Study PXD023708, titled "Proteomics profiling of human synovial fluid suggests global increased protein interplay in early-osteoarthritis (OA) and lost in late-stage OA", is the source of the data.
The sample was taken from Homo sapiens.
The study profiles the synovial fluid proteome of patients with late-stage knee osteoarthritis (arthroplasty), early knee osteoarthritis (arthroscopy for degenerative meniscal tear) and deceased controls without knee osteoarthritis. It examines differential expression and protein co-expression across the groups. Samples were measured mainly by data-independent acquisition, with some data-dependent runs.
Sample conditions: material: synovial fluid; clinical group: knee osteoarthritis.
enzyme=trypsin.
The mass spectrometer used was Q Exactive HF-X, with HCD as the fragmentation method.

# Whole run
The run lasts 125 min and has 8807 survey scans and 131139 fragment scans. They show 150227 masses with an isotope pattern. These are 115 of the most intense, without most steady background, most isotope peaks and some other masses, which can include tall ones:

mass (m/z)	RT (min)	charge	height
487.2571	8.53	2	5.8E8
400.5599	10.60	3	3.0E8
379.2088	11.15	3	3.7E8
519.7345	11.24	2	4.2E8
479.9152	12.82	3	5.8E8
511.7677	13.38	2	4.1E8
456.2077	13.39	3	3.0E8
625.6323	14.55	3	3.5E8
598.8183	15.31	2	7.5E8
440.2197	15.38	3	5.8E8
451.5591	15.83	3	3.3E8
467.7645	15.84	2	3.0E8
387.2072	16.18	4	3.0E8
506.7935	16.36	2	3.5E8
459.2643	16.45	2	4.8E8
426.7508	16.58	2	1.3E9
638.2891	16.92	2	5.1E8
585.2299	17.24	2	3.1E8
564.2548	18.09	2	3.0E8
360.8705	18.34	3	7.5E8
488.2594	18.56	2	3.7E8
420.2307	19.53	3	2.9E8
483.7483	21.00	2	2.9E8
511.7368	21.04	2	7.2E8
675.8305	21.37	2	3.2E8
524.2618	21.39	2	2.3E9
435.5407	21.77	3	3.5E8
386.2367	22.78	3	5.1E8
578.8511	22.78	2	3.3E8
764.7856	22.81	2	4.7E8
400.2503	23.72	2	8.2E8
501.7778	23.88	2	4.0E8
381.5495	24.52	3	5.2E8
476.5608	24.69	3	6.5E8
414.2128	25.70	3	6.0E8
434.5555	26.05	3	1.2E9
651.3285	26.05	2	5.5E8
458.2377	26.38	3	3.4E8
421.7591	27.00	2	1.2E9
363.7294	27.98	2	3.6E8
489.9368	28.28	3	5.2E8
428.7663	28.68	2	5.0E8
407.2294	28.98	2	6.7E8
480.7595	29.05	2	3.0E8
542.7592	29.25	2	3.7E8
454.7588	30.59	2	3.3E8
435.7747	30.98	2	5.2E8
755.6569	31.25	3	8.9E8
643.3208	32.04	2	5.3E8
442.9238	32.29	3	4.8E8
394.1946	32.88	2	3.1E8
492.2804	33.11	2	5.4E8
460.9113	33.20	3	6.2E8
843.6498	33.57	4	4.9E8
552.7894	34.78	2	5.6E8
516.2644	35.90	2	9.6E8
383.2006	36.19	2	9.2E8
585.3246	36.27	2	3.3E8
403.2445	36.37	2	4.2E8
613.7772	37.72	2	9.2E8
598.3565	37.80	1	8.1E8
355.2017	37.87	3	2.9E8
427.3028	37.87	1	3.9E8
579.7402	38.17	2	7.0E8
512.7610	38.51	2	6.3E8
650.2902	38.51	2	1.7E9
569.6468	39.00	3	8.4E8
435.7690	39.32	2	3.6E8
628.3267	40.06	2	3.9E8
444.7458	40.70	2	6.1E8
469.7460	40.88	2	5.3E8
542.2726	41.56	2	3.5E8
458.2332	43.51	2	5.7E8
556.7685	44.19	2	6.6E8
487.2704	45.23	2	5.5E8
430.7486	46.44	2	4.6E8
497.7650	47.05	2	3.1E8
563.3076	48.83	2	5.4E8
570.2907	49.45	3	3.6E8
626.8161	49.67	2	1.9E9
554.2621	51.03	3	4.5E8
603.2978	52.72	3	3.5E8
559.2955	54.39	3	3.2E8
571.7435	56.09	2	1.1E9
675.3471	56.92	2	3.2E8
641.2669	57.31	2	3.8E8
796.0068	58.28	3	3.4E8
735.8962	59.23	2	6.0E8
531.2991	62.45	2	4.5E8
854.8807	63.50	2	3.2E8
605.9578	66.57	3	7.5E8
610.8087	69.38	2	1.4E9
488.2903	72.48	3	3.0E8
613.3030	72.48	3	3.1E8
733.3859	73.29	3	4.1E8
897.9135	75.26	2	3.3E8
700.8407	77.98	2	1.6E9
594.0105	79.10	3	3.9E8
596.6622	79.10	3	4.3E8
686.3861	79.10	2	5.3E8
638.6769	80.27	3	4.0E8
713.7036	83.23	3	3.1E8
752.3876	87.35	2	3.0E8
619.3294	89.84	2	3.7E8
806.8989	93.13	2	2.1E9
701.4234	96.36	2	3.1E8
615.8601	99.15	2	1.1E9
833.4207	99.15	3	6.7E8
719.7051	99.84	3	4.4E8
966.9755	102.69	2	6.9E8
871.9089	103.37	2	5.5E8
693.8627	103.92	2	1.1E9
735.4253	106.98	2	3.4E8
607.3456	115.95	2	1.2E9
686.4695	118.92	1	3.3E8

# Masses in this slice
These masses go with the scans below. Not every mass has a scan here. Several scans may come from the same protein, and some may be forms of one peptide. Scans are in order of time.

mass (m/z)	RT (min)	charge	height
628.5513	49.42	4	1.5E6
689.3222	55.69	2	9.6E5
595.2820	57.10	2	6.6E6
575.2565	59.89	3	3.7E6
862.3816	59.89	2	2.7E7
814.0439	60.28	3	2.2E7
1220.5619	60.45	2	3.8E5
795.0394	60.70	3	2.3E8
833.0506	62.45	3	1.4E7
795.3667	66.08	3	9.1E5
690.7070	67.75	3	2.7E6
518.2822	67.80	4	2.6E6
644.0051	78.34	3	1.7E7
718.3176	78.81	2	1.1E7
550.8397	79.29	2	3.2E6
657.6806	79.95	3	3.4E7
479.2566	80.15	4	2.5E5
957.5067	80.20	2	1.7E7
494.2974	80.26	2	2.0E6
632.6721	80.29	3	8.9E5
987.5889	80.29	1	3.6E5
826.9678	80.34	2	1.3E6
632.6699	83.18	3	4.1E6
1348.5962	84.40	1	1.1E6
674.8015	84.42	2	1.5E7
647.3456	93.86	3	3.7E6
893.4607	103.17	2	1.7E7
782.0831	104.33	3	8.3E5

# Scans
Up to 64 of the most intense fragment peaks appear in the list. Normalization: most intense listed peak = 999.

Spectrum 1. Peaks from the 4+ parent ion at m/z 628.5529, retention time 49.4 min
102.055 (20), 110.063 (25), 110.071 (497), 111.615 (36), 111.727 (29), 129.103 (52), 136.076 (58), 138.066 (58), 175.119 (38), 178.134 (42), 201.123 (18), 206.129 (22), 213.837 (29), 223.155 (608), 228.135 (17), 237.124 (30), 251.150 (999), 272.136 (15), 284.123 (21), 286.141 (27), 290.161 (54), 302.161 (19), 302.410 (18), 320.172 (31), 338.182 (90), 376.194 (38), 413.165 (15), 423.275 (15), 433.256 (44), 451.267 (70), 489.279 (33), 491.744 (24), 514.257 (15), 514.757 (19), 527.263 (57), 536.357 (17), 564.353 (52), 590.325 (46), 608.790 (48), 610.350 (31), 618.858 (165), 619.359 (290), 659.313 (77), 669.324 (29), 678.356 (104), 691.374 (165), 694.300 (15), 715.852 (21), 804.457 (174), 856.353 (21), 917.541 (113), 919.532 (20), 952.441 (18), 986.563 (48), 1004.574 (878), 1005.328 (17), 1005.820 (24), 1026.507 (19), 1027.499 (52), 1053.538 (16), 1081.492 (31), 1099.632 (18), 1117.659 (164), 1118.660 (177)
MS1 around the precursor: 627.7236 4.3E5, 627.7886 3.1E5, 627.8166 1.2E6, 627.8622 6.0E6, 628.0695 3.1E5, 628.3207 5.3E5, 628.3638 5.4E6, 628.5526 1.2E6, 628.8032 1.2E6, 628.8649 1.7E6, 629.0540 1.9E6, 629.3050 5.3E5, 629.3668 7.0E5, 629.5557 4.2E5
Likeliest peptide: KTFYEPGEEITYSC[Carbamidomethyl]KPGYVSR - 0.90
Identified fragments:
mz,ion
678.356,y6
659.313,y11 2+
136.076,immonium Y
527.263,y9 2+
608.790,y10 2+
175.119,y1
1081.492,b9
669.324,b5
715.852,y12 2+
102.055,immonium E
952.441,b8

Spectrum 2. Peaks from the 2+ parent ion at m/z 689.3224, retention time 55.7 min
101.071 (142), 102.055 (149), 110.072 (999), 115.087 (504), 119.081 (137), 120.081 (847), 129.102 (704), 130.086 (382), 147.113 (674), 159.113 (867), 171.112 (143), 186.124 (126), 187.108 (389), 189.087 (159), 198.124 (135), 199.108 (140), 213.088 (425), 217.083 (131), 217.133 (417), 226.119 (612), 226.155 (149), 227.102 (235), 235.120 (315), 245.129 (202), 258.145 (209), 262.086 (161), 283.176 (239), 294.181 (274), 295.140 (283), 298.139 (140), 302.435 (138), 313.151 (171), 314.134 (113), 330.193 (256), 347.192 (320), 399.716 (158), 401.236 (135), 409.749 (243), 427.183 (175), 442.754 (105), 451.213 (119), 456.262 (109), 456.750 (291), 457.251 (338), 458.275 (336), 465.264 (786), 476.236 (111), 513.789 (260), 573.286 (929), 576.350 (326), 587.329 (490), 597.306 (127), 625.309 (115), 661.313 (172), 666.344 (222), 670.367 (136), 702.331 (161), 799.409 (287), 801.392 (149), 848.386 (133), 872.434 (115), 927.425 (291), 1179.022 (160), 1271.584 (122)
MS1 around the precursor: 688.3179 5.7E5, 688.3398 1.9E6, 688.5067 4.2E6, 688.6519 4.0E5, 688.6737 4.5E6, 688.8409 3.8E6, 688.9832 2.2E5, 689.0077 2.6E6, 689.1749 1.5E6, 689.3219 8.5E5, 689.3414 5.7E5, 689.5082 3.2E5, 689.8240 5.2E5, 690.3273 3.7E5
Likeliest peptide: no reliable match

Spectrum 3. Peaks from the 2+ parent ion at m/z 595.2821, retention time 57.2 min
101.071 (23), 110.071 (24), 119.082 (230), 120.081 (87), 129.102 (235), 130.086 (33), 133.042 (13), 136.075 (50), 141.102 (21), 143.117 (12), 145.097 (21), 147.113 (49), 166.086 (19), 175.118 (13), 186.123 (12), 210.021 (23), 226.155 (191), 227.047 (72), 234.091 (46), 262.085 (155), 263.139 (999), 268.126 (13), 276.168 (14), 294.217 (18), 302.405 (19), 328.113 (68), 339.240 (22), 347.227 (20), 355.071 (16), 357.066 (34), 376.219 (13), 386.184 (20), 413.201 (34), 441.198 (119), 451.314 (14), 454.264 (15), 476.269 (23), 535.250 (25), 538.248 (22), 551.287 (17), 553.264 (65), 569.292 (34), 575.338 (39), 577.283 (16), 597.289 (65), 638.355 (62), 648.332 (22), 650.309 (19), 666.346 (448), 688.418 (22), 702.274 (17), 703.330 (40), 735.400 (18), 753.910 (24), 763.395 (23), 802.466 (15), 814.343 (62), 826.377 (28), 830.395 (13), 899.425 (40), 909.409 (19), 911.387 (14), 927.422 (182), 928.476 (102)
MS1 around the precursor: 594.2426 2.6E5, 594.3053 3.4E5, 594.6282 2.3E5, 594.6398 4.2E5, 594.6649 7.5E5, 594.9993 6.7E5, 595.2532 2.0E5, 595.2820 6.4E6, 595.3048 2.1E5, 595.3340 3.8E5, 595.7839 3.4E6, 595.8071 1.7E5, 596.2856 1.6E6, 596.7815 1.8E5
Likeliest peptide: TC[Carbamidomethyl]PKPDDLPF - 0.98
Identified fragments:
mz,ion
263.139,y2
666.346,internal PKPDDL
226.155,internal PK
927.422,b8
262.085,b2
441.198,internal PDDL
928.476,y8
120.081,immonium F
328.113,internal PDD
553.264,internal PKPDD
814.343,b7
234.091,a2
899.425,a8
703.330,y6
538.248,internal PDDLP
386.184,internal C[Carbamidomethyl]PK
166.086,y1
909.409,b8-H2O
376.219,y3
133.042,immonium C(cam)

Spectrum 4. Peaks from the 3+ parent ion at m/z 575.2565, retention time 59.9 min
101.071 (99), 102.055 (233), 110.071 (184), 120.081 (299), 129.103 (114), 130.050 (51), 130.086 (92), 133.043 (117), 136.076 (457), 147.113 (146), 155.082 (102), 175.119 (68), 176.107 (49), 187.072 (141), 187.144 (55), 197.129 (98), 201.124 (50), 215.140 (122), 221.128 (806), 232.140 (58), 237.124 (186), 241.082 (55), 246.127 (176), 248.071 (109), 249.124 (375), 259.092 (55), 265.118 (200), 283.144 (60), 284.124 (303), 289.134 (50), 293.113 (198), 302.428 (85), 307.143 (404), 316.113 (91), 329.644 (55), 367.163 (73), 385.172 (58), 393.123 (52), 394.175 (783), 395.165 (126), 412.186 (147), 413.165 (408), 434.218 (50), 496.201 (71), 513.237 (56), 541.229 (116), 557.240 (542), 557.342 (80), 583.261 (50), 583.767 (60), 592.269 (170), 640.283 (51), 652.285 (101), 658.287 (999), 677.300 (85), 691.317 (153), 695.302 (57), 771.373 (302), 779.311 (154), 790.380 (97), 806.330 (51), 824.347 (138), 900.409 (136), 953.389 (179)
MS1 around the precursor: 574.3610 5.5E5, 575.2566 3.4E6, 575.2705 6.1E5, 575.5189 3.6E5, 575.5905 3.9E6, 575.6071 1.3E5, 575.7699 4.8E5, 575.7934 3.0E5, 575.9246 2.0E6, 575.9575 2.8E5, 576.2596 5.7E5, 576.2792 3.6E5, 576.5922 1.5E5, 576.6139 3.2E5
Likeliest peptide: TFYEPGEEITYSC[Carbamidomethyl]K - 0.99
Identified fragments:
mz,ion
658.287,y5
221.128,a2
394.175,y3
557.240,y4
136.076,immonium Y
413.165,internal EPGE
307.143,y2
249.124,b2
284.124,internal EPG
771.373,y6
120.081,immonium F
102.055,immonium E
265.118,internal TY
293.113,internal YE
237.124,internal TY-CO
953.389,b8
592.269,y10 2+
412.186,b3
147.113,y1
187.072,internal GE
824.347,b7
900.409,y7
215.140,internal IT
133.043,immonium C(cam)
541.229,b4
129.103,y1-H2O
248.071,internal SC[Carbamidomethyl]
155.082,internal PG
197.129,internal IT-H2O
130.086,y1-NH3
316.113,internal GEE
583.767,y10-H2O 2+ iso1
695.302,b6
513.237,a4
241.082,internal EE-H2O
329.644,y5 2+
187.144,internal IT-CO
259.092,internal EE
806.330,b7-H2O
583.261,y10-H2O 2+
289.134,y2-H2O

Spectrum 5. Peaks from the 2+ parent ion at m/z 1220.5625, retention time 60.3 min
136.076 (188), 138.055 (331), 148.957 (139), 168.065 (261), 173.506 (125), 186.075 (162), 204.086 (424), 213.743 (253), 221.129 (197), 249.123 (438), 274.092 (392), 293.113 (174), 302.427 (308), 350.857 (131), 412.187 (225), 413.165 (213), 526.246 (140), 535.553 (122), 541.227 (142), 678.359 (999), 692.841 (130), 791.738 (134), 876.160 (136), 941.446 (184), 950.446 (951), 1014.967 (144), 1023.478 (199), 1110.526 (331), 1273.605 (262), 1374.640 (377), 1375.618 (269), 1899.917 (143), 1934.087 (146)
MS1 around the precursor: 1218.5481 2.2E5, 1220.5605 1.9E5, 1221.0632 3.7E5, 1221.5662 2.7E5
Likeliest peptide: TFYEPGEEITYSC[Carbamidomethyl]K[Carbamidomethyl]PGYVSR - 0.40
Identified fragments:
mz,ion
678.359,y6
950.446,y16 2+
249.123,b2
1374.640,y11
1110.526,y9
1273.605,y10
412.187,b3
413.165,internal EPGE
221.129,a2
136.076,immonium Y
941.446,y16-H2O 2+
293.113,internal YE
1014.967,y17 2+
1899.917,y16
541.227,b4
526.246,internal PGEEI

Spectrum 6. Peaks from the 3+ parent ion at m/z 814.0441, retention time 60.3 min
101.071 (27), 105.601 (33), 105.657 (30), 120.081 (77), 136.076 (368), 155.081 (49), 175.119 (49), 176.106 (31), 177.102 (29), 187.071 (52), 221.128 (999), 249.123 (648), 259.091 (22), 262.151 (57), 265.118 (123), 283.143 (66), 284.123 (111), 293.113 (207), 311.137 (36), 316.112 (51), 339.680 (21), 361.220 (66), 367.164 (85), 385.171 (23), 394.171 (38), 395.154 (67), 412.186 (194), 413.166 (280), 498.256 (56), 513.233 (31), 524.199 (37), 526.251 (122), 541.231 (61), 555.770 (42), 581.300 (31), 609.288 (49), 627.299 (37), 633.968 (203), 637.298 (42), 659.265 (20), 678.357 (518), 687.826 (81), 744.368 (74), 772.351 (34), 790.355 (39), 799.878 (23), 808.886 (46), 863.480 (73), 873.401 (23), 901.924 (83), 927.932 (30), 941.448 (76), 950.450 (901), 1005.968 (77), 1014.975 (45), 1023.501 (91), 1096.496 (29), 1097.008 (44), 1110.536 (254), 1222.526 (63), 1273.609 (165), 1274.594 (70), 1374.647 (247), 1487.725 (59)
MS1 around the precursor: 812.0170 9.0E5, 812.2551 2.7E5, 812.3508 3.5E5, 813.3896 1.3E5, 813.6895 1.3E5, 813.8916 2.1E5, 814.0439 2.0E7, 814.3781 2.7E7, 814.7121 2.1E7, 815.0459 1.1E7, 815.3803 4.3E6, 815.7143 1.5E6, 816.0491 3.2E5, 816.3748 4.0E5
Relative to scan 4, the neutral mass is about 716.36 Da heavier. Recurring here: that scan's b2, b3 and b4. Shifted by that mass: that scan's y1 to 863.480 (y7 here), y2 to 1023.501 (y8 here), y3 to 1110.536 (y9 here), y4 to 1273.609 (y10 here), y5 to 1374.647 (y11 here).
Likeliest peptide: TFYEPGEEITYSC[Carbamidomethyl]K[Carbamidomethyl]PGYVSR - 0.90
Identified fragments:
mz,ion
221.128,a2
950.450,y16 2+
249.123,b2
678.357,y6
136.076,immonium Y
413.166,internal EPGE
1110.536,y9
1374.647,y11
293.113,internal YE
412.186,b3
1273.609,y10
265.118,internal TY
526.251,internal PGEEI
284.123,internal EPG
1023.501,y8
901.924,y15 2+
687.826,y11 2+
1005.968,y17-H2O 2+
120.081,immonium F
941.448,y16-H2O 2+
744.368,y12 2+
863.480,y7
283.143,internal FY-CO
361.220,y3
541.231,b4
1487.725,y12
262.151,y2
187.071,internal GE
316.112,internal GEE
155.081,internal PG
175.119,y1
808.886,y13 2+
1014.975,y17 2+
555.770,y9 2+
637.298,y10 2+
394.171,b3-H2O
627.299,internal PGEEIT
311.137,internal FY
581.300,y5
513.233,a4
1096.496,y18 2+
799.878,y13-H2O 2+
873.401,y14 2+
259.091,internal EE
339.680,y6 2+

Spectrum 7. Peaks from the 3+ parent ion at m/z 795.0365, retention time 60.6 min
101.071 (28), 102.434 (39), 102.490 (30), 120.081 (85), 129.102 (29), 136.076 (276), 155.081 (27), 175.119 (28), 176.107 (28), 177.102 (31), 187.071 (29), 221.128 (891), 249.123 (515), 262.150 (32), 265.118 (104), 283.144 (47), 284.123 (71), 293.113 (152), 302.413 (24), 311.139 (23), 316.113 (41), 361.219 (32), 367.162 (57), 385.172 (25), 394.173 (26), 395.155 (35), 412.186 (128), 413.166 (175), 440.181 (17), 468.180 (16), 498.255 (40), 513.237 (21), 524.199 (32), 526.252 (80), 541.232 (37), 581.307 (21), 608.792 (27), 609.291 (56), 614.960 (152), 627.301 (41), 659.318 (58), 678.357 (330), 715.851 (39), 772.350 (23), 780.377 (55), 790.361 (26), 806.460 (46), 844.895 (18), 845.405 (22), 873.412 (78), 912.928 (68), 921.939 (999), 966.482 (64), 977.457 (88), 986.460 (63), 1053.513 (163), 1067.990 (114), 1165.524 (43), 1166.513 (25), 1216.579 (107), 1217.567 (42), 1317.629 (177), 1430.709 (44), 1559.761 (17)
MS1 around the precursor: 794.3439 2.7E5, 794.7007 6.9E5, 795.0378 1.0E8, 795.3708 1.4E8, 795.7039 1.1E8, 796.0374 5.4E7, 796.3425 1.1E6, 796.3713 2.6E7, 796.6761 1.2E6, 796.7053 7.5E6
Against scan 6, the neutral mass is about 57.02 Da lighter. Shared peaks include that scan's b2, b3, b4, y1, y2, y3, y5 and y6. Moved by the same mass, divided by the ion's charge: scan 6's y7 to 806.460, y8 to 966.482, y9 to 1053.513, y10 to 1216.579, y10 2+ to 608.792.
Likeliest peptide: TFYEPGEEITYSC[Carbamidomethyl]KPGYVSR - 0.99
Identified fragments:
mz,ion
921.939,y16 2+
221.128,a2
249.123,b2
678.357,y6
136.076,immonium Y
1317.629,y11
413.166,internal EPGE
1053.513,y9
293.113,internal YE
412.186,b3
1067.990,y18 2+
1216.579,y10
265.118,internal TY
977.457,y17-H2O 2+
120.081,immonium F
526.252,internal PGEEI
873.412,y15 2+
284.123,internal EPG
912.928,y16-H2O 2+
966.482,y8
986.460,y17 2+
659.318,y11 2+
780.377,y13 2+
283.144,internal FY-CO
806.460,y7
1430.709,y12
627.301,internal PGEEIT
316.113,internal GEE
541.232,b4
262.150,y2
361.219,y3
187.071,internal GE
175.119,y1
608.792,y10 2+
155.081,internal PG
394.173,b3-H2O
311.139,internal FY
513.237,a4
581.307,y5
844.895,y14 2+
440.181,internal FYE
1559.761,y13

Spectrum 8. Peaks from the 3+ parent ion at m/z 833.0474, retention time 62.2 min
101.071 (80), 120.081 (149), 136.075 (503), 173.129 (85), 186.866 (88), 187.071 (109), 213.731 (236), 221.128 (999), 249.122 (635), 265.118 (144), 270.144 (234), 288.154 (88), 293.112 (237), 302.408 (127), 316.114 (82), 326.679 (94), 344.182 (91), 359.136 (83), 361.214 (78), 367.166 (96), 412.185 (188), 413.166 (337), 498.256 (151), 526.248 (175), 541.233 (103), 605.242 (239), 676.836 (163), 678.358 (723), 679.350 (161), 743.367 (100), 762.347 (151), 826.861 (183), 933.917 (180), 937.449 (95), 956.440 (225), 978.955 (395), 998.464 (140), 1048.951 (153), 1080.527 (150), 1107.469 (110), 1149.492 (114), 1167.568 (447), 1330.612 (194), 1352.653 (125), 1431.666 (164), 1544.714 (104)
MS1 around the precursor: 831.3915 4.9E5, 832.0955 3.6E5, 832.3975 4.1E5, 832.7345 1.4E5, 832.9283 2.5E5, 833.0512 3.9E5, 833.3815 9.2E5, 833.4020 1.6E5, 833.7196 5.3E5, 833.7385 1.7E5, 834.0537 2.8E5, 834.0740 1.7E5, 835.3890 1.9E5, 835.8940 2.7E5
Against scan 6, the neutral mass is about 57.01 Da heavier. The peaks in common include scan 6's b2, b3, b4, y3 and y6. Moved by the same mass: scan 6's y8 to 1080.527, y9 to 1167.568, y10 to 1330.612, y11 to 1431.666, y12 to 1544.714.
Likeliest peptide: TFYEPGEEITYSC[Carbamidomethyl]K[Glutaryl]PGYVSR - 0.85
Identified fragments:
mz,ion
221.128,a2
678.358,y6
249.122,b2
136.075,immonium Y
1167.568,y9
978.955,y16 2+
413.166,internal EPGE
293.112,internal YE
1330.612,y10
412.185,b3
526.248,internal PGEEI
1431.666,y11
1080.527,y8
120.081,immonium F
265.118,internal TY
1149.492,b10-H2O
187.071,internal GE
1544.714,y12
541.233,b4
344.182,internal EIT
316.114,internal GEE
361.214,y3

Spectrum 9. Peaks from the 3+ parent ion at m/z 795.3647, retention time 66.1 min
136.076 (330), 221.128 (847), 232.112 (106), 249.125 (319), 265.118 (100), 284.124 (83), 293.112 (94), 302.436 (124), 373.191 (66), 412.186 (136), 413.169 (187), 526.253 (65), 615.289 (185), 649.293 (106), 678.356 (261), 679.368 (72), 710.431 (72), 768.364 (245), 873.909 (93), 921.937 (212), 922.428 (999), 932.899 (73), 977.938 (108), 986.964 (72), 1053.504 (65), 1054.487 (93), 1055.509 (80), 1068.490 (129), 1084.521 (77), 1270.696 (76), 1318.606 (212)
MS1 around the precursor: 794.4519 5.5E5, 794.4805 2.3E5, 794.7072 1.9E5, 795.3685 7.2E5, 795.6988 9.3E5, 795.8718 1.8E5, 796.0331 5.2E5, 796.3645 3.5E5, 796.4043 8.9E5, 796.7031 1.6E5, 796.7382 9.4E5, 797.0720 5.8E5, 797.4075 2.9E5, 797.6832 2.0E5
Likeliest peptide: unassigned

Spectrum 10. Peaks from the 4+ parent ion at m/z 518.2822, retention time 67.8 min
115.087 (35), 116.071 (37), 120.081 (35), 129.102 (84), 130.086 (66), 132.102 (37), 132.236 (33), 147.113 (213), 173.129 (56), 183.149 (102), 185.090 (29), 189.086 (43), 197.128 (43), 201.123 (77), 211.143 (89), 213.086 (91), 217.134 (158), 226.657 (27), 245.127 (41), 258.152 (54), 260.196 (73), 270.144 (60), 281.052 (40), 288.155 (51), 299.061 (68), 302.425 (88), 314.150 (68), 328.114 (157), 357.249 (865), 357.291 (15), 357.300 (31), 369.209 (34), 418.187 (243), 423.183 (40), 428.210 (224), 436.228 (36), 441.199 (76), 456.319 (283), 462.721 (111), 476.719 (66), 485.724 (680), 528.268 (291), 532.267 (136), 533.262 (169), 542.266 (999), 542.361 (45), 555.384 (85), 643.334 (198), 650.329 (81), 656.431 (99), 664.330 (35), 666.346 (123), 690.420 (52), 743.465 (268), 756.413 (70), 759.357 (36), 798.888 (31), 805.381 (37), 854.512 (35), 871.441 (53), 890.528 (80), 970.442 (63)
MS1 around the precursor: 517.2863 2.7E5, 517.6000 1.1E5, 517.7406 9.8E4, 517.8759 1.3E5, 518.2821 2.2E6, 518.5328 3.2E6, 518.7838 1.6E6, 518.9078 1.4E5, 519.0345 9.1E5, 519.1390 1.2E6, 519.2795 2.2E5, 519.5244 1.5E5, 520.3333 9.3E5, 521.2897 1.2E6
Likeliest peptide: RTC[Carbamidomethyl]PKPDDLPFSTVVPLK - 0.99
Identified fragments:
mz,ion
542.266,b9 2+
357.249,y3
485.724,b8 2+
456.319,y4
743.465,y7
418.187,b3
428.210,b7 2+
147.113,y1
643.334,b5
533.262,b9-H2O 2+
217.134,internal PF-CO
328.114,internal PDD
666.346,internal PKPDDL
183.149,internal LP-CO
656.431,y6
213.086,internal PD
211.143,internal LP
555.384,y5
129.102,y1-H2O
890.528,y8
201.123,internal TV
441.199,internal PDDL
260.196,y2
130.086,y1-NH3
476.719,b8-H2O 2+
970.442,b8
270.144,internal STV-H2O
173.129,internal TV-CO
258.152,b2
288.155,internal STV
189.086,internal ST
197.128,internal VP
245.127,internal PF
664.330,b11 2+
120.081,immonium F
798.888,b14-H2O 2+
185.090,internal PD-CO

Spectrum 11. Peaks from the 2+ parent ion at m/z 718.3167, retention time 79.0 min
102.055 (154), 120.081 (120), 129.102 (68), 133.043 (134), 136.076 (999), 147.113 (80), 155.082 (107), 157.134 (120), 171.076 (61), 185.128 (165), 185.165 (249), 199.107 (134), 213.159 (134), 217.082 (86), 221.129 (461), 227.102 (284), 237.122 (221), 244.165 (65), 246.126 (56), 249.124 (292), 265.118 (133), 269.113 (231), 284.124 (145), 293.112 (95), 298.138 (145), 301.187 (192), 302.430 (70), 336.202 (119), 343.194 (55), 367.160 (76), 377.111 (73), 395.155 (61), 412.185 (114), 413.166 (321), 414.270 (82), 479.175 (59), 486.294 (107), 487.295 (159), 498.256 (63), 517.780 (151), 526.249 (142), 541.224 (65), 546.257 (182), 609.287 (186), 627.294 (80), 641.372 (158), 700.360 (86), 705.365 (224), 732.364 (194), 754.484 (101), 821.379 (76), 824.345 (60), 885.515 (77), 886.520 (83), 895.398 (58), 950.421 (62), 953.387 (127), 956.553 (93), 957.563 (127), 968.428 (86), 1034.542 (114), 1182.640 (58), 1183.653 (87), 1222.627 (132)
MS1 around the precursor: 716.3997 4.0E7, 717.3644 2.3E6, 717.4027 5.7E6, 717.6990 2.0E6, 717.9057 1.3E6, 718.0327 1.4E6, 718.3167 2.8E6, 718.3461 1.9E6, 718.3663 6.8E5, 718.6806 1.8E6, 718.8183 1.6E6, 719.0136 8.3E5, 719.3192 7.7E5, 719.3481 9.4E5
Compared with scan 4, this peptide measures about 288.13 Da lighter. Shared peaks include scan 4's b2, b3, b4, b7 and b8. Moved by the same mass: scan 4's y4 to 269.113 (y2 here).
Likeliest peptide: TFYEPGEEITYS - 0.80
Identified fragments:
mz,ion
136.076,immonium Y
221.129,a2
413.166,internal EPGE
249.124,b2
269.113,y2
102.055,immonium E
284.124,internal EPG
526.249,internal PGEEI
953.387,b8
120.081,immonium F
412.185,b3
627.294,internal PGEEIT
541.224,b4
824.345,b7
895.398,y8

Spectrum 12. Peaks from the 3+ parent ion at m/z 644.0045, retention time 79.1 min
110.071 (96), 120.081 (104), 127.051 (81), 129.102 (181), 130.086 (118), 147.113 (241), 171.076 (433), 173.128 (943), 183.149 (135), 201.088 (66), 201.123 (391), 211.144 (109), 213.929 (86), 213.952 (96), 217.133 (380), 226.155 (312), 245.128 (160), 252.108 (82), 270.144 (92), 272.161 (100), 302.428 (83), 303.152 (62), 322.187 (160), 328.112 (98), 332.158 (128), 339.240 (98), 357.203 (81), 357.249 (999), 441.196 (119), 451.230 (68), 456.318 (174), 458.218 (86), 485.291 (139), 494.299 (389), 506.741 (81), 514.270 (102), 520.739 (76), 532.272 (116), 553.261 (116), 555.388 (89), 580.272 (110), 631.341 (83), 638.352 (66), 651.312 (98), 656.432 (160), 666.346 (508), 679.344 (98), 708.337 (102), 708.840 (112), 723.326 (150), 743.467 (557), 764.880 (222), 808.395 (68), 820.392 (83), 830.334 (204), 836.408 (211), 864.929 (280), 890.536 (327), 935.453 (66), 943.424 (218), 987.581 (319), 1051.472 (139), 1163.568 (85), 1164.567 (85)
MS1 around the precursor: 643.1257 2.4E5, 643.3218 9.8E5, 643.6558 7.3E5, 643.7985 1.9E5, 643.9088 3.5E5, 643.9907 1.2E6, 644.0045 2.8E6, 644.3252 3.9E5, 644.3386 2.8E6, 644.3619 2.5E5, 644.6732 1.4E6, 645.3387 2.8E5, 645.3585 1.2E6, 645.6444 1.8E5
Likeliest peptide: TC[Carbamidomethyl]P[Oxidation]KPDDLPFSTVVPLK - 0.35; TC[Carbamidomethyl]PKP[Oxidation]DDLPFSTVVPLK - 0.35
These differ only in where the modification sits.
Identified fragments for the first candidate:
mz,ion
357.249,y3
743.467,y7
494.299,y9 2+
890.536,y8
987.581,y9
147.113,y1
943.424,b8
830.334,b7
129.102,y1-H2O
456.318,y4
656.432,y6
485.291,y9-H2O 2+
332.158,internal PFS
441.196,internal PDDL
130.086,y1-NH3
532.272,internal PFSTV
120.081,immonium F
339.240,y3-H2O
328.112,internal PDD
555.388,y5
631.341,internal PFSTVV
520.739,b9 2+

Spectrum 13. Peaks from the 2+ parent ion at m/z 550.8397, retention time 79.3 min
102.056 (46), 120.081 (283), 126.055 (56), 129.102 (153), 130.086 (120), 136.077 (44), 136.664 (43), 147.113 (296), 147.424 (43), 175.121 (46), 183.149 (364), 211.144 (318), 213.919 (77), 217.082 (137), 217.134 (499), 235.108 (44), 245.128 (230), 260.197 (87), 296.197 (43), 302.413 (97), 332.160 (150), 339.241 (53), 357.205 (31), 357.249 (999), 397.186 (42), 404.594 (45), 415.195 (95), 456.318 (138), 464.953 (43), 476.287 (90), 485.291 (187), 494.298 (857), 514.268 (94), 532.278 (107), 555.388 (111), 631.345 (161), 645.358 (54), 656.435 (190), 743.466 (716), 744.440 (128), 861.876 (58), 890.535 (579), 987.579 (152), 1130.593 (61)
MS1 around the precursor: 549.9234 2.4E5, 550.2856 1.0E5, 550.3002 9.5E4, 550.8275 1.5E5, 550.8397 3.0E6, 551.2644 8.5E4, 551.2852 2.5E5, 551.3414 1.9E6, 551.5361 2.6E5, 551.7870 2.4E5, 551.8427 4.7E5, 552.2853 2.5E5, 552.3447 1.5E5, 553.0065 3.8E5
Relative to scan 10, the neutral mass is about 969.43 Da lighter. Recurring here: scan 10's y1, y2, y3, y4, y5, y6, y7 and y8.
Likeliest peptide: LPFSTVVPLK - 0.99
Identified fragments:
mz,ion
357.249,y3
494.298,y9 2+
743.466,y7
890.535,y8
217.134,internal PF-CO
183.149,a2
211.144,b2
147.113,y1
120.081,immonium F
245.128,internal PF
656.435,y6
485.291,y9-H2O 2+
631.345,internal PFSTVV
129.102,y1-H2O
987.579,y9
332.160,internal PFS
456.318,y4
130.086,y1-NH3
555.388,y5
532.278,internal PFSTV
260.197,y2
645.358,b6
339.241,y3-H2O
235.108,internal FS
296.197,internal VVP

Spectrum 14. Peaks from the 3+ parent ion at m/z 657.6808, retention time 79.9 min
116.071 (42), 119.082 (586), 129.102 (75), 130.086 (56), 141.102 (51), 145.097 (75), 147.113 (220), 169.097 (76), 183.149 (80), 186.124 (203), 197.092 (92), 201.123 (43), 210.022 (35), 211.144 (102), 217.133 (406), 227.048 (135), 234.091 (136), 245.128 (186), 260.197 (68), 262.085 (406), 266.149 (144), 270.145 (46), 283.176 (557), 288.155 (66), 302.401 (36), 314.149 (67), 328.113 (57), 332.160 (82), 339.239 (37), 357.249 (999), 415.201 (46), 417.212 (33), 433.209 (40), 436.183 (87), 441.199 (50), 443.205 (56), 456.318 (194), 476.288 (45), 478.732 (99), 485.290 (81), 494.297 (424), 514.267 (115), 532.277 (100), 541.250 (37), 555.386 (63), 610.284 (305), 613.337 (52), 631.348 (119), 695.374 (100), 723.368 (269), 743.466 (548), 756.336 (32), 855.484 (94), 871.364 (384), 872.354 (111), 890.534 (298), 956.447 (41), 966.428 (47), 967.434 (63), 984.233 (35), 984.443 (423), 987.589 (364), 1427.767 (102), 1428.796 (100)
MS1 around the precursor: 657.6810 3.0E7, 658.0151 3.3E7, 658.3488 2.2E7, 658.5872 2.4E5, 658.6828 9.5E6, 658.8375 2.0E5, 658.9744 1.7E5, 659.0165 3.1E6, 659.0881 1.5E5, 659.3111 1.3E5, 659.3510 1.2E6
Against scan 10, the neutral mass is about 99.08 Da lighter. Recurring here: that scan's y1, y2, y3, y4, y5, y7 and y8. Shifted by that mass, divided by the ion's charge: scan 10's b8 to 871.364 (b7 here), b8 2+ to 436.183 (b7 2+ here).
Likeliest peptide: TC[Carbamidomethyl]PK[Carbamidomethyl]PDDLPFSTVVPLK - 0.70
Identified fragments:
mz,ion
357.249,y3
283.176,internal PK[Carbamidomethyl]
743.466,y7
494.297,y9 2+
984.443,b8
217.133,internal PF-CO
262.085,b2
871.364,b7
987.589,y9
610.284,internal PK[Carbamidomethyl]PDD
890.534,y8
723.368,internal PK[Carbamidomethyl]PDDL
147.113,y1
456.318,y4
245.128,internal PF
234.091,a2
631.348,internal PFSTVV
211.144,internal LP
1427.767,y13
532.277,internal PFSTV
855.484,y15 2+
436.183,b7 2+
332.160,internal PFS
485.290,y9-H2O 2+
183.149,internal LP-CO
129.102,y1-H2O
260.197,y2
314.149,internal PFS-H2O
288.155,internal STV
555.386,y5
328.113,internal PDD
130.086,y1-NH3
443.205,internal C[Carbamidomethyl]PK[Carbamidomethyl]
441.199,internal PDDL
966.428,b8-H2O
270.145,internal STV-H2O
201.123,internal TV
956.447,a8
433.209,internal PFST
541.250,b9 2+
339.239,y3-H2O
756.336,b6

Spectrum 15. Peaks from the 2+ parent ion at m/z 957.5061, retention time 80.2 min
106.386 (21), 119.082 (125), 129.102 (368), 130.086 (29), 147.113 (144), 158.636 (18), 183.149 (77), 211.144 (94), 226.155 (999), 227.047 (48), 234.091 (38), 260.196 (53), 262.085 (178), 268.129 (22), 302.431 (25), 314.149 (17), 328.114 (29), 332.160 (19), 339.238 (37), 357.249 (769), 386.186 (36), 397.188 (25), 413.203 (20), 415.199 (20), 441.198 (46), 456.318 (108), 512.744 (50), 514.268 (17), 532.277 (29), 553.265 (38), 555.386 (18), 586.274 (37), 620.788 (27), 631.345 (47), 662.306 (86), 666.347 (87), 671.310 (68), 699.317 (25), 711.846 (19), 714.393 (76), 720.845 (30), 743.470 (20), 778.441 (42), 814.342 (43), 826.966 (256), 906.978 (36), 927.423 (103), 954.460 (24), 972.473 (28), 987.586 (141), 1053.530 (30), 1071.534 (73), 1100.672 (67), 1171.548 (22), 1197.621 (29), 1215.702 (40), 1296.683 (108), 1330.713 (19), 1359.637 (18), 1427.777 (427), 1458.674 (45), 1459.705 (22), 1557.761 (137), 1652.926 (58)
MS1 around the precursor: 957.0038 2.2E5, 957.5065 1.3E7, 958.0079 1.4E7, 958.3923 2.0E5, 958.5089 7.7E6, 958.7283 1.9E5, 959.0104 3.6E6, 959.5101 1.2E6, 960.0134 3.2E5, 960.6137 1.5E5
Relative to scan 10, the neutral mass is about 156.10 Da lighter. Shared peaks include scan 10's y1, y2, y3, y4, y5 and y7. Moved by the same mass, divided by the ion's charge: scan 10's b3 to 262.085 (b2 here), b8 to 814.342 (b7 here), b11 2+ to 586.274 (b10 2+ here).
Likeliest peptide: TC[Carbamidomethyl]PKPDDLPFSTVVPLK - 0.99
Identified fragments:
mz,ion
226.155,internal PK
357.249,y3
1427.777,y13
129.102,y1-H2O
826.966,y15 2+
262.085,b2
147.113,y1
987.586,y9
1557.761,b14
456.318,y4
927.423,b8
211.144,internal LP
666.347,internal PKPDDL
183.149,internal LP-CO
714.393,y13 2+
671.310,b12-H2O 2+
1100.672,y10
1652.926,y15
260.196,y2
512.744,b9 2+
631.345,internal PFSTVV
441.198,internal PDDL
814.342,b7
778.441,y14 2+
1215.702,y11
234.091,a2
553.265,internal PKPDD
586.274,b10 2+
339.238,y3-H2O
386.186,internal C[Carbamidomethyl]PK
906.978,y16 2+
720.845,b13-H2O 2+
532.277,internal PFSTV
130.086,y1-NH3
328.114,internal PDD
620.788,b11-H2O 2+
699.317,b6
1171.548,b10
743.470,y7
1330.713,y12
332.160,internal PFS
1359.637,b12
555.386,y5
314.149,internal PFS-H2O

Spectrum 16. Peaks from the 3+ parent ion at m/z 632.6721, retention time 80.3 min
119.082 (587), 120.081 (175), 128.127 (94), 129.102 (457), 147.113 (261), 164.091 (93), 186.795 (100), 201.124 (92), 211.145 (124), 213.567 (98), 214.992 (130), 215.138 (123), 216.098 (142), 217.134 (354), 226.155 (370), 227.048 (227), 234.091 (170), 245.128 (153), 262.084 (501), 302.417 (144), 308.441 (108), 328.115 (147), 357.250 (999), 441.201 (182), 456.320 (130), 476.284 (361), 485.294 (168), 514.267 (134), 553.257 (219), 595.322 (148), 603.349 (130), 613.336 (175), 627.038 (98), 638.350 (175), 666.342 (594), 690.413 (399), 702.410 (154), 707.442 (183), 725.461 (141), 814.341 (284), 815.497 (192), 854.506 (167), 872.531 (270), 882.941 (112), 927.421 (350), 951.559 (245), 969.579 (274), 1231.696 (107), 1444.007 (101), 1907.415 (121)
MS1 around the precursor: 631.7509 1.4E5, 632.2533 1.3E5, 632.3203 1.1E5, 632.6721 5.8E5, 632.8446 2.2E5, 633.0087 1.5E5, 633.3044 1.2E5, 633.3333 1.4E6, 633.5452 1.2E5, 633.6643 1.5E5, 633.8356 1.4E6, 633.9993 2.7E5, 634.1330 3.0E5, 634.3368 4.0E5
Compared with scan 15, this peptide measures about 18.00 Da lighter. Shared peaks include scan 15's b2, b7, b8, y1, y3 and y4. Shifted by that mass: scan 15's y7 to 725.461, y9 to 969.579.
Likeliest peptide: TC[Carbamidomethyl]PKPDDLPFS[Dehydrated]TVVPLK - 0.50; TC[Carbamidomethyl]PKPDDLPFST[Dehydrated]VVPLK - 0.40
These differ only in where the modification sits.
Identified fragments for the first candidate:
mz,ion
357.250,y3
666.342,internal PKPDDL
262.084,b2
129.102,y1-H2O
226.155,internal PK
476.284,y9-H2O 2+
217.134,internal PF-CO
927.421,b8
814.341,b7
969.579,y9
872.531,y8
147.113,y1
951.559,y9-H2O
707.442,y7-H2O
441.201,internal PDDL
613.336,internal PFS[Dehydrated]TVV
120.081,immonium F
234.091,a2
485.294,y9 2+
854.506,y8-H2O
245.128,internal PF
328.115,internal PDD
725.461,y7
514.267,internal PFS[Dehydrated]TV
456.320,y4
211.145,internal LP
201.124,internal TV

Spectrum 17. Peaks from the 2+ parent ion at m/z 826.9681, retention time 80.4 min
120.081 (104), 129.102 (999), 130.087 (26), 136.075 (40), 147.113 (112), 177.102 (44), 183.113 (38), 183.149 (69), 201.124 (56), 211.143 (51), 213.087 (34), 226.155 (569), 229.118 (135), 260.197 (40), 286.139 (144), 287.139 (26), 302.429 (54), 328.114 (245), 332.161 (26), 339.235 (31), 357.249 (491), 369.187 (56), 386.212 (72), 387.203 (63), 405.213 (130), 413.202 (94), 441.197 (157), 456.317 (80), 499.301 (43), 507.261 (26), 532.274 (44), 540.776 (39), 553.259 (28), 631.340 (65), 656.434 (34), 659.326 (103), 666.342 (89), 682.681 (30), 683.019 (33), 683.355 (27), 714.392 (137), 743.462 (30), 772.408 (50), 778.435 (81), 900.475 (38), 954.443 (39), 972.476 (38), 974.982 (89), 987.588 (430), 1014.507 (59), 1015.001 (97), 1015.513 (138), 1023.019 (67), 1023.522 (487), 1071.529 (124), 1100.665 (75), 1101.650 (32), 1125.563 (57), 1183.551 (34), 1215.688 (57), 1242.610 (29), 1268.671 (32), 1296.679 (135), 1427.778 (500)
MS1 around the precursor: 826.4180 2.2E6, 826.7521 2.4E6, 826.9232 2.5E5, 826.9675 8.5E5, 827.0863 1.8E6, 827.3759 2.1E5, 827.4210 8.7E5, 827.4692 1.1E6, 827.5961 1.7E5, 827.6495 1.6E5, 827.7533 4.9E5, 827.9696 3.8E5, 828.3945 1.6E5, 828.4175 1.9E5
Against scan 15, the neutral mass is about 261.08 Da lighter. Shared peaks include that scan's y4, y7, y9, y10, y11, y13, y13 2+ and y14 2+. Moved by the same mass: that scan's b7 to 553.259 (b5 here), b8 to 666.342 (b6 here), b14 to 1296.679 (b12 here).
Likeliest peptide: PKPDDLPFSTVVPLK - 0.99
Identified fragments:
mz,ion
129.102,y1-H2O
226.155,b2
1427.778,y13
357.249,y3
987.588,y9
328.114,internal PDD
441.197,internal PDDL
714.392,y13 2+
229.118,internal DL
1296.679,b12
147.113,y1
120.081,immonium F
666.342,b6
778.435,y14 2+
456.317,y4
1100.665,y10
183.149,internal LP-CO
631.340,internal PFSTVV
1215.688,y11
201.124,internal TV
211.143,internal LP
532.274,internal PFSTV
260.197,y2
540.776,b10-H2O 2+
183.113,internal TV-H2O
656.434,y6
213.087,internal PD
743.462,y7
553.259,b5
130.087,y1-NH3
332.161,internal PFS

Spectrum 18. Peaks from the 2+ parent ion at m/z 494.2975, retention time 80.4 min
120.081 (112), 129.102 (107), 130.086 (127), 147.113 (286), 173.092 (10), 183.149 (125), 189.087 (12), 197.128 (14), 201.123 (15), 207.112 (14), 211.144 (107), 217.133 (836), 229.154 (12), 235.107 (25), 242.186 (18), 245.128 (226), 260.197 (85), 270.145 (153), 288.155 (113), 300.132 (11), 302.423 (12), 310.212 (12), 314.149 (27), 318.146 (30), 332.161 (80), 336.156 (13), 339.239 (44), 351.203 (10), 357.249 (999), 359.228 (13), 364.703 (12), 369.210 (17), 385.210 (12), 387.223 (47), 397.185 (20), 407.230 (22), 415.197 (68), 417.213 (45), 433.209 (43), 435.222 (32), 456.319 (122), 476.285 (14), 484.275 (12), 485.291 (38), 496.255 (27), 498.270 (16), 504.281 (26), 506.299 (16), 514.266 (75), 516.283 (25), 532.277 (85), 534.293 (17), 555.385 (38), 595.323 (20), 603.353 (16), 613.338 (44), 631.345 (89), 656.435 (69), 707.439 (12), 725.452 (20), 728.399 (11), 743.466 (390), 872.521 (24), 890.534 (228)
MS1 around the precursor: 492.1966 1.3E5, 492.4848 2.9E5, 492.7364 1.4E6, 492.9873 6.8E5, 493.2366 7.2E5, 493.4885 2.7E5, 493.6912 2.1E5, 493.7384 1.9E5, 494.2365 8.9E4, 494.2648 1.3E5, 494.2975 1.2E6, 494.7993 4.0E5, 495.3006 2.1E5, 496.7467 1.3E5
Compared with scan 13, the neutral mass is about 113.08 Da lighter. Shared peaks include that scan's y1, y2, y3, y4, y5, y6, y7 and y8. Shifted by that mass: scan 13's b6 to 532.277 (b5 here).
Likeliest peptide: PFSTVVPLK - 0.99
Identified fragments:
mz,ion
357.249,y3
217.133,a2
743.466,y7
147.113,y1
890.534,y8
245.128,b2
270.145,internal STV-H2O
130.086,y1-NH3
183.149,internal PL-CO
456.319,y4
288.155,internal STV
120.081,immonium F
211.144,internal PL
129.102,y1-H2O
631.345,b6
532.277,b5
260.197,y2
332.161,b3
514.266,b5-H2O
656.435,y6
415.197,b4-H2O
387.223,internal STVV
613.338,b6-H2O
339.239,y3-H2O
433.209,b4
485.291,precursor-H2O 2+
555.385,y5
435.222,internal FSTV
318.146,internal FST-H2O
314.149,b3-H2O
504.281,a5
235.107,internal FS
872.521,y8-H2O
725.452,y7-H2O
242.186,y2-H2O
603.353,a6
201.123,internal TV
197.128,internal VP
207.112,internal FS-CO
336.156,internal FST
189.087,internal ST
310.212,internal VPL
728.399,b7

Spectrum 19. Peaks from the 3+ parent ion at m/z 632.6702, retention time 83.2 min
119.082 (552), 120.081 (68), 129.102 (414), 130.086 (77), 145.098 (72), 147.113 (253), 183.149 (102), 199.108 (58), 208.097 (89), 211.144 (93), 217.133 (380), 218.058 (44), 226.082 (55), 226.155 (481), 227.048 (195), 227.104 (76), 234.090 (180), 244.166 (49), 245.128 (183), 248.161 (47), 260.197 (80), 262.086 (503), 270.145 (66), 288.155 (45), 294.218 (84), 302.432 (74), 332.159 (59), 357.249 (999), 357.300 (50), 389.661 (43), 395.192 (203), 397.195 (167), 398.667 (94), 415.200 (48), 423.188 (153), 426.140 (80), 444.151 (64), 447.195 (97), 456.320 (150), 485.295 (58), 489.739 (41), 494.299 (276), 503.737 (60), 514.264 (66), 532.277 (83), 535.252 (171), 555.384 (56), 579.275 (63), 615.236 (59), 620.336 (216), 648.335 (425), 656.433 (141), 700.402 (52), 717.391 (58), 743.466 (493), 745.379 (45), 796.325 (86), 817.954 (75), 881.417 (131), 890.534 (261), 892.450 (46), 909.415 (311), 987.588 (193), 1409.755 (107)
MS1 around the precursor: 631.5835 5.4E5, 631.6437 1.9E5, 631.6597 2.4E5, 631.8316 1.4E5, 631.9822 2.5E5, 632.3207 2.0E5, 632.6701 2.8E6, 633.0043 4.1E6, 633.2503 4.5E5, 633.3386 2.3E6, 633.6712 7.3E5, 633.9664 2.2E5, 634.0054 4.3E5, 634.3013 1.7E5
Likeliest peptide: TC[Carbamidomethyl]PKPD[Dehydrated]DLPFSTVVPLK - 0.45; TC[Carbamidomethyl]PKPDD[Dehydrated]LPFSTVVPLK - 0.45
These differ only in where the modification sits.
Identified fragments for the first candidate:
mz,ion
357.249,y3
262.086,b2
743.466,y7
226.155,internal PK
648.335,internal PKPD[Dehydrated]DL
129.102,y1-H2O
217.133,internal PF-CO
909.415,b8
494.299,y9 2+
890.534,y8
147.113,y1
987.588,y9
245.128,internal PF
234.090,a2
535.252,internal PKPD[Dehydrated]D
423.188,internal PD[Dehydrated]DL
456.320,y4
656.433,y6
881.417,a8
1409.755,y13
183.149,internal LP-CO
398.667,b7 2+
211.144,internal LP
796.325,b7
532.277,internal PFSTV
260.197,y2
130.086,y1-NH3
817.954,y15 2+
120.081,immonium F
270.145,internal STV-H2O
503.737,b9 2+
332.159,internal PFS
485.295,y9-H2O 2+
555.384,y5
288.155,internal STV
389.661,b7-H2O 2+

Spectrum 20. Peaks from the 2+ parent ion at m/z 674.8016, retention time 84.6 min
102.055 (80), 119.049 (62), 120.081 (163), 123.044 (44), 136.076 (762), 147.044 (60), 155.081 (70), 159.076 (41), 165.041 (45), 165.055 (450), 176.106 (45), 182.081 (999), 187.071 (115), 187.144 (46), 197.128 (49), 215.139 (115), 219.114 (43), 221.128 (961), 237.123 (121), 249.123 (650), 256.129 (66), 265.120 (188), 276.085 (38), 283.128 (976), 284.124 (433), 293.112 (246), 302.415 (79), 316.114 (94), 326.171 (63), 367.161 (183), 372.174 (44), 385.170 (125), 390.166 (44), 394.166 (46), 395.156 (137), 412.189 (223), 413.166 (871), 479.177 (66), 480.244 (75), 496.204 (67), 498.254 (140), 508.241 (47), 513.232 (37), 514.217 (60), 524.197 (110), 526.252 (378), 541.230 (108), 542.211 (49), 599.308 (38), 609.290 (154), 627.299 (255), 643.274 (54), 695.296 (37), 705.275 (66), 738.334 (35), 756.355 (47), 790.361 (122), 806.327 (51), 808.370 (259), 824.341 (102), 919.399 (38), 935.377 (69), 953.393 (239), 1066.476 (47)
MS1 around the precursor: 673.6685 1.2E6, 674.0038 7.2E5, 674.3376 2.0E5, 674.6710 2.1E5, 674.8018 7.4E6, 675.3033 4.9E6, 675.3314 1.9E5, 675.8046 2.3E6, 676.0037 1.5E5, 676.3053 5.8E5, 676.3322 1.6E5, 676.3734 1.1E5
Relative to scan 4, this peptide measures about 375.16 Da lighter. The peaks in common include scan 4's b2, b3, b4, b6, b7 and b8. Shifted by that mass: scan 4's y4 to 182.081 (y1 here), y5 to 283.128 (y2 here).
Likeliest peptide: TFYEPGEEITY - 0.99
Identified fragments:
mz,ion
182.081,y1
283.128,y2
221.128,a2
413.166,internal EPGE
136.076,immonium Y
249.123,b2
284.124,internal EPG
526.252,internal PGEEI
808.370,y7
627.299,internal PGEEIT
293.112,internal YE
953.393,b8
412.189,b3
265.120,y2-H2O
120.081,immonium F
790.361,y7-H2O
187.071,internal GE
215.139,internal IT
541.230,b4
824.341,b7
316.114,internal GEE
102.055,immonium E
155.081,internal PG
935.377,b8-H2O
806.327,b7-H2O
197.128,internal IT-H2O
1066.476,b9
187.144,internal IT-CO
372.174,internal EEI
390.166,internal YEP
159.076,internal GE-CO
919.399,y8-H2O
513.232,a4
695.296,b6

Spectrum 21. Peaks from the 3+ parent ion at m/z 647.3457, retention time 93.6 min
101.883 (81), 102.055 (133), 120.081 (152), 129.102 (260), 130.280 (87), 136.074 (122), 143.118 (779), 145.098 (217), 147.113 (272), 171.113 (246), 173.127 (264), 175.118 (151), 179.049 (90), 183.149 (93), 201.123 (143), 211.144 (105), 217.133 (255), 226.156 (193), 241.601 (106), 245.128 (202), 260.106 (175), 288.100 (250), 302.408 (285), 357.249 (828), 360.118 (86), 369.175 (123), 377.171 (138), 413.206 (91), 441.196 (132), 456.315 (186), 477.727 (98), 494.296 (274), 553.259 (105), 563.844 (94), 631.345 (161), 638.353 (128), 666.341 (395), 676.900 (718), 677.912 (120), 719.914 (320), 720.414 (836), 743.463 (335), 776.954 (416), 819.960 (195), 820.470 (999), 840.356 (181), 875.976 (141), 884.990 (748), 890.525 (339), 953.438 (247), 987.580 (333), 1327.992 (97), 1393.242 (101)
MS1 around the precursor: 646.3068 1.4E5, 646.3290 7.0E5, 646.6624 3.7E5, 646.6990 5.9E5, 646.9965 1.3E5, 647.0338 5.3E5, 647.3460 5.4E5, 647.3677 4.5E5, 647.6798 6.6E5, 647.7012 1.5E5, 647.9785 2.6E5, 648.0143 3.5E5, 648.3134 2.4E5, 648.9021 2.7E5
Against scan 15, the neutral mass is about 26.02 Da heavier. Recurring here: that scan's y1, y3, y4, y7 and y9. Moved by the same mass: scan 15's b2 to 288.100, b7 to 840.356, b8 to 953.438.
Likeliest peptide: [Delta:H(2)C(2)]-TC[Carbamidomethyl]PKPDDLPFSTVVPLK - 0.80
Identified fragments:
mz,ion
357.249,y3
666.341,internal PKPDDL
890.525,y8
743.463,y7
987.580,y9
494.296,y9 2+
147.113,y1
129.102,y1-H2O
288.100,b2
953.438,b8
456.315,y4
840.356,b7
260.106,a2
631.345,internal PFSTVV
120.081,immonium F
441.196,internal PDDL
553.259,internal PKPDD

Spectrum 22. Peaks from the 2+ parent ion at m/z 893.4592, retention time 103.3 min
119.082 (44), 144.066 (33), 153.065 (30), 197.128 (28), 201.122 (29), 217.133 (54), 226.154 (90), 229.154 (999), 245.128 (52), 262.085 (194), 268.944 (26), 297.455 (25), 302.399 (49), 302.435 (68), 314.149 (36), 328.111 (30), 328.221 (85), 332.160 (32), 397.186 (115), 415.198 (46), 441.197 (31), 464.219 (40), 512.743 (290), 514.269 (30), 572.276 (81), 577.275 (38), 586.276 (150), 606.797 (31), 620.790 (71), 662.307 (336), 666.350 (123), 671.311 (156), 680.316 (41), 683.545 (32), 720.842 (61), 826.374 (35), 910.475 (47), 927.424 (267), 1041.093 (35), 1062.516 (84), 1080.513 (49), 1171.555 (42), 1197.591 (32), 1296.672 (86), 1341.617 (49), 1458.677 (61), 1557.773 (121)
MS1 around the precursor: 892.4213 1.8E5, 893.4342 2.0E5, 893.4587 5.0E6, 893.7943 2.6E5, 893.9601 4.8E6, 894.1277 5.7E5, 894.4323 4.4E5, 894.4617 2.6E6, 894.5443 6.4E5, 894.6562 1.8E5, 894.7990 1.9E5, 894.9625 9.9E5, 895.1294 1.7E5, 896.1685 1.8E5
Relative to scan 15, this peptide measures about 128.09 Da lighter. The peaks in common include scan 15's b2, b8, b9 2+, b10, b10 2+ and b14. Moved by the same mass: scan 15's y3 to 229.154 (y2 here), y4 to 328.221 (y3 here).
Likeliest peptide: TC[Carbamidomethyl]PKPDDLPFSTVVPL - 0.90
Identified fragments:
mz,ion
229.154,y2
512.743,b9 2+
927.424,b8
262.085,b2
671.311,b12-H2O 2+
586.276,b10 2+
666.350,internal PKPDDL
1557.773,b14
226.154,internal PK
328.221,y3
620.790,b11-H2O 2+
1458.677,b13
720.842,b13-H2O 2+
217.133,internal PF-CO
245.128,internal PF
1341.617,b12-H2O
1171.555,b10
680.316,b12 2+
464.219,b8 2+
577.275,b10-H2O 2+
314.149,internal PFS-H2O
332.160,internal PFS
441.197,internal PDDL
328.111,internal PDD
201.122,internal TV
197.128,internal VP

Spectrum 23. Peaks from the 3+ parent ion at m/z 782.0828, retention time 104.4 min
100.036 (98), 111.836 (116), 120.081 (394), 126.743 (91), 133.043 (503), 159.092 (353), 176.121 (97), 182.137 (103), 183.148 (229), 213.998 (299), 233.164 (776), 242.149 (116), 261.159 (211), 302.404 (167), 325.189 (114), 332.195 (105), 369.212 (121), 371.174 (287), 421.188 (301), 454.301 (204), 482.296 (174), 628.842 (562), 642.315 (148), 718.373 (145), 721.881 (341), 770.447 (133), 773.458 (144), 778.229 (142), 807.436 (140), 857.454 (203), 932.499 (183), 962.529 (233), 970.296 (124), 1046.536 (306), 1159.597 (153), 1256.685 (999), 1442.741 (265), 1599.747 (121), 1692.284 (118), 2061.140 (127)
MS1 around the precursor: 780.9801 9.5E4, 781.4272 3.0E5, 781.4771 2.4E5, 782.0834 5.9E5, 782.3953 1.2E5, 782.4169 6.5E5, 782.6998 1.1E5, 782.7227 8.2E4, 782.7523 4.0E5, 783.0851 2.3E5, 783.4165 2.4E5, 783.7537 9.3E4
Likeliest peptide: FIC[Carbamidomethyl]PLTGLWPINTLK[Carbamidomethyl]C[Carbamidomethyl]TPR - 0.35
Identified fragments:
mz,ion
1256.685,y10
233.164,a2
628.842,y10 2+
133.043,immonium C(cam)
120.081,immonium F
159.092,immonium W
721.881,y11 2+
1046.536,y8
421.188,b3
371.174,internal IC[Carbamidomethyl]P
1442.741,y11
962.529,y16 2+
261.159,b2
857.454,y14 2+
932.499,y7
482.296,internal PLTGL
718.373,y5
369.212,internal PLTG
325.189,internal PIN

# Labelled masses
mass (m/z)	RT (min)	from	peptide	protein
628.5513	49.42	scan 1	KTFYEPGEEITYSC[Carbamidomethyl]KPGYVSR	APOH
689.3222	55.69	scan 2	no label	-
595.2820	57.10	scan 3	TC[Carbamidomethyl]PKPDDLPF	APOH
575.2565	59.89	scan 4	TFYEPGEEITYSC[Carbamidomethyl]K	APOH
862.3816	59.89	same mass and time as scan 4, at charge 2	TFYEPGEEITYSC[Carbamidomethyl]K	APOH
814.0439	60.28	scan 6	TFYEPGEEITYSC[Carbamidomethyl]K[Carbamidomethyl]PGYVSR	APOH
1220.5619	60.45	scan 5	TFYEPGEEITYSC[Carbamidomethyl]K[Carbamidomethyl]PGYVSR (only a guess)	APOH, if the peptide is right
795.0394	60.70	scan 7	TFYEPGEEITYSC[Carbamidomethyl]KPGYVSR	APOH
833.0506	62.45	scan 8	TFYEPGEEITYSC[Carbamidomethyl]K[Glutaryl]PGYVSR	APOH
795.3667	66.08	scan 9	no label	-
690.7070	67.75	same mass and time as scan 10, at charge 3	RTC[Carbamidomethyl]PKPDDLPFSTVVPLK	APOH
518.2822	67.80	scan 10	RTC[Carbamidomethyl]PKPDDLPFSTVVPLK	APOH
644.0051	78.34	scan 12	TC[Carbamidomethyl]P[Oxidation]KPDDLPFSTVVPLK (only a guess)	APOH, if the peptide is right
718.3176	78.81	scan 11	TFYEPGEEITYS (uncertain)	APOH, if the peptide is right
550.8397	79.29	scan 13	LPFSTVVPLK	APOH
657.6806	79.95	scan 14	TC[Carbamidomethyl]PK[Carbamidomethyl]PDDLPFSTVVPLK (uncertain)	APOH, if the peptide is right
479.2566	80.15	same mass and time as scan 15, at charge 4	TC[Carbamidomethyl]PKPDDLPFSTVVPLK	APOH
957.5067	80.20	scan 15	TC[Carbamidomethyl]PKPDDLPFSTVVPLK	APOH
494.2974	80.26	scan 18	PFSTVVPLK	APOH
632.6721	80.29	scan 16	TC[Carbamidomethyl]PKPDDLPFS[Dehydrated]TVVPLK (site uncertain)	APOH
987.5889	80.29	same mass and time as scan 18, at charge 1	PFSTVVPLK	APOH
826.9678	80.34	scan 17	PKPDDLPFSTVVPLK	APOH
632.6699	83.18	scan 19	TC[Carbamidomethyl]PKPD[Dehydrated]DLPFSTVVPLK (site uncertain)	APOH
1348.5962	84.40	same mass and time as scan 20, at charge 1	TFYEPGEEITY	APOH
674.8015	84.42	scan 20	TFYEPGEEITY	APOH
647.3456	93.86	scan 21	[Delta:H(2)C(2)]-TC[Carbamidomethyl]PKPDDLPFSTVVPLK (uncertain)	APOH, if the peptide is right
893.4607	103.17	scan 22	TC[Carbamidomethyl]PKPDDLPFSTVVPL	APOH
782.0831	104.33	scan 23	FIC[Carbamidomethyl]PLTGLWPINTLK[Carbamidomethyl]C[Carbamidomethyl]TPR (only a guess)	APOH, if the peptide is right

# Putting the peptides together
- Scans 1, 3, 4, 6, 7, 8, 10, 13, 15, 16, 17, 18, 19, 20 and 22: 11 peptides of Beta-2-glycoprotein 1 (APOH, P02749). These scans cover residues 21-58 of its 345 residues. Scans 5, 11, 12, 14, 21 and 23 may belong here too.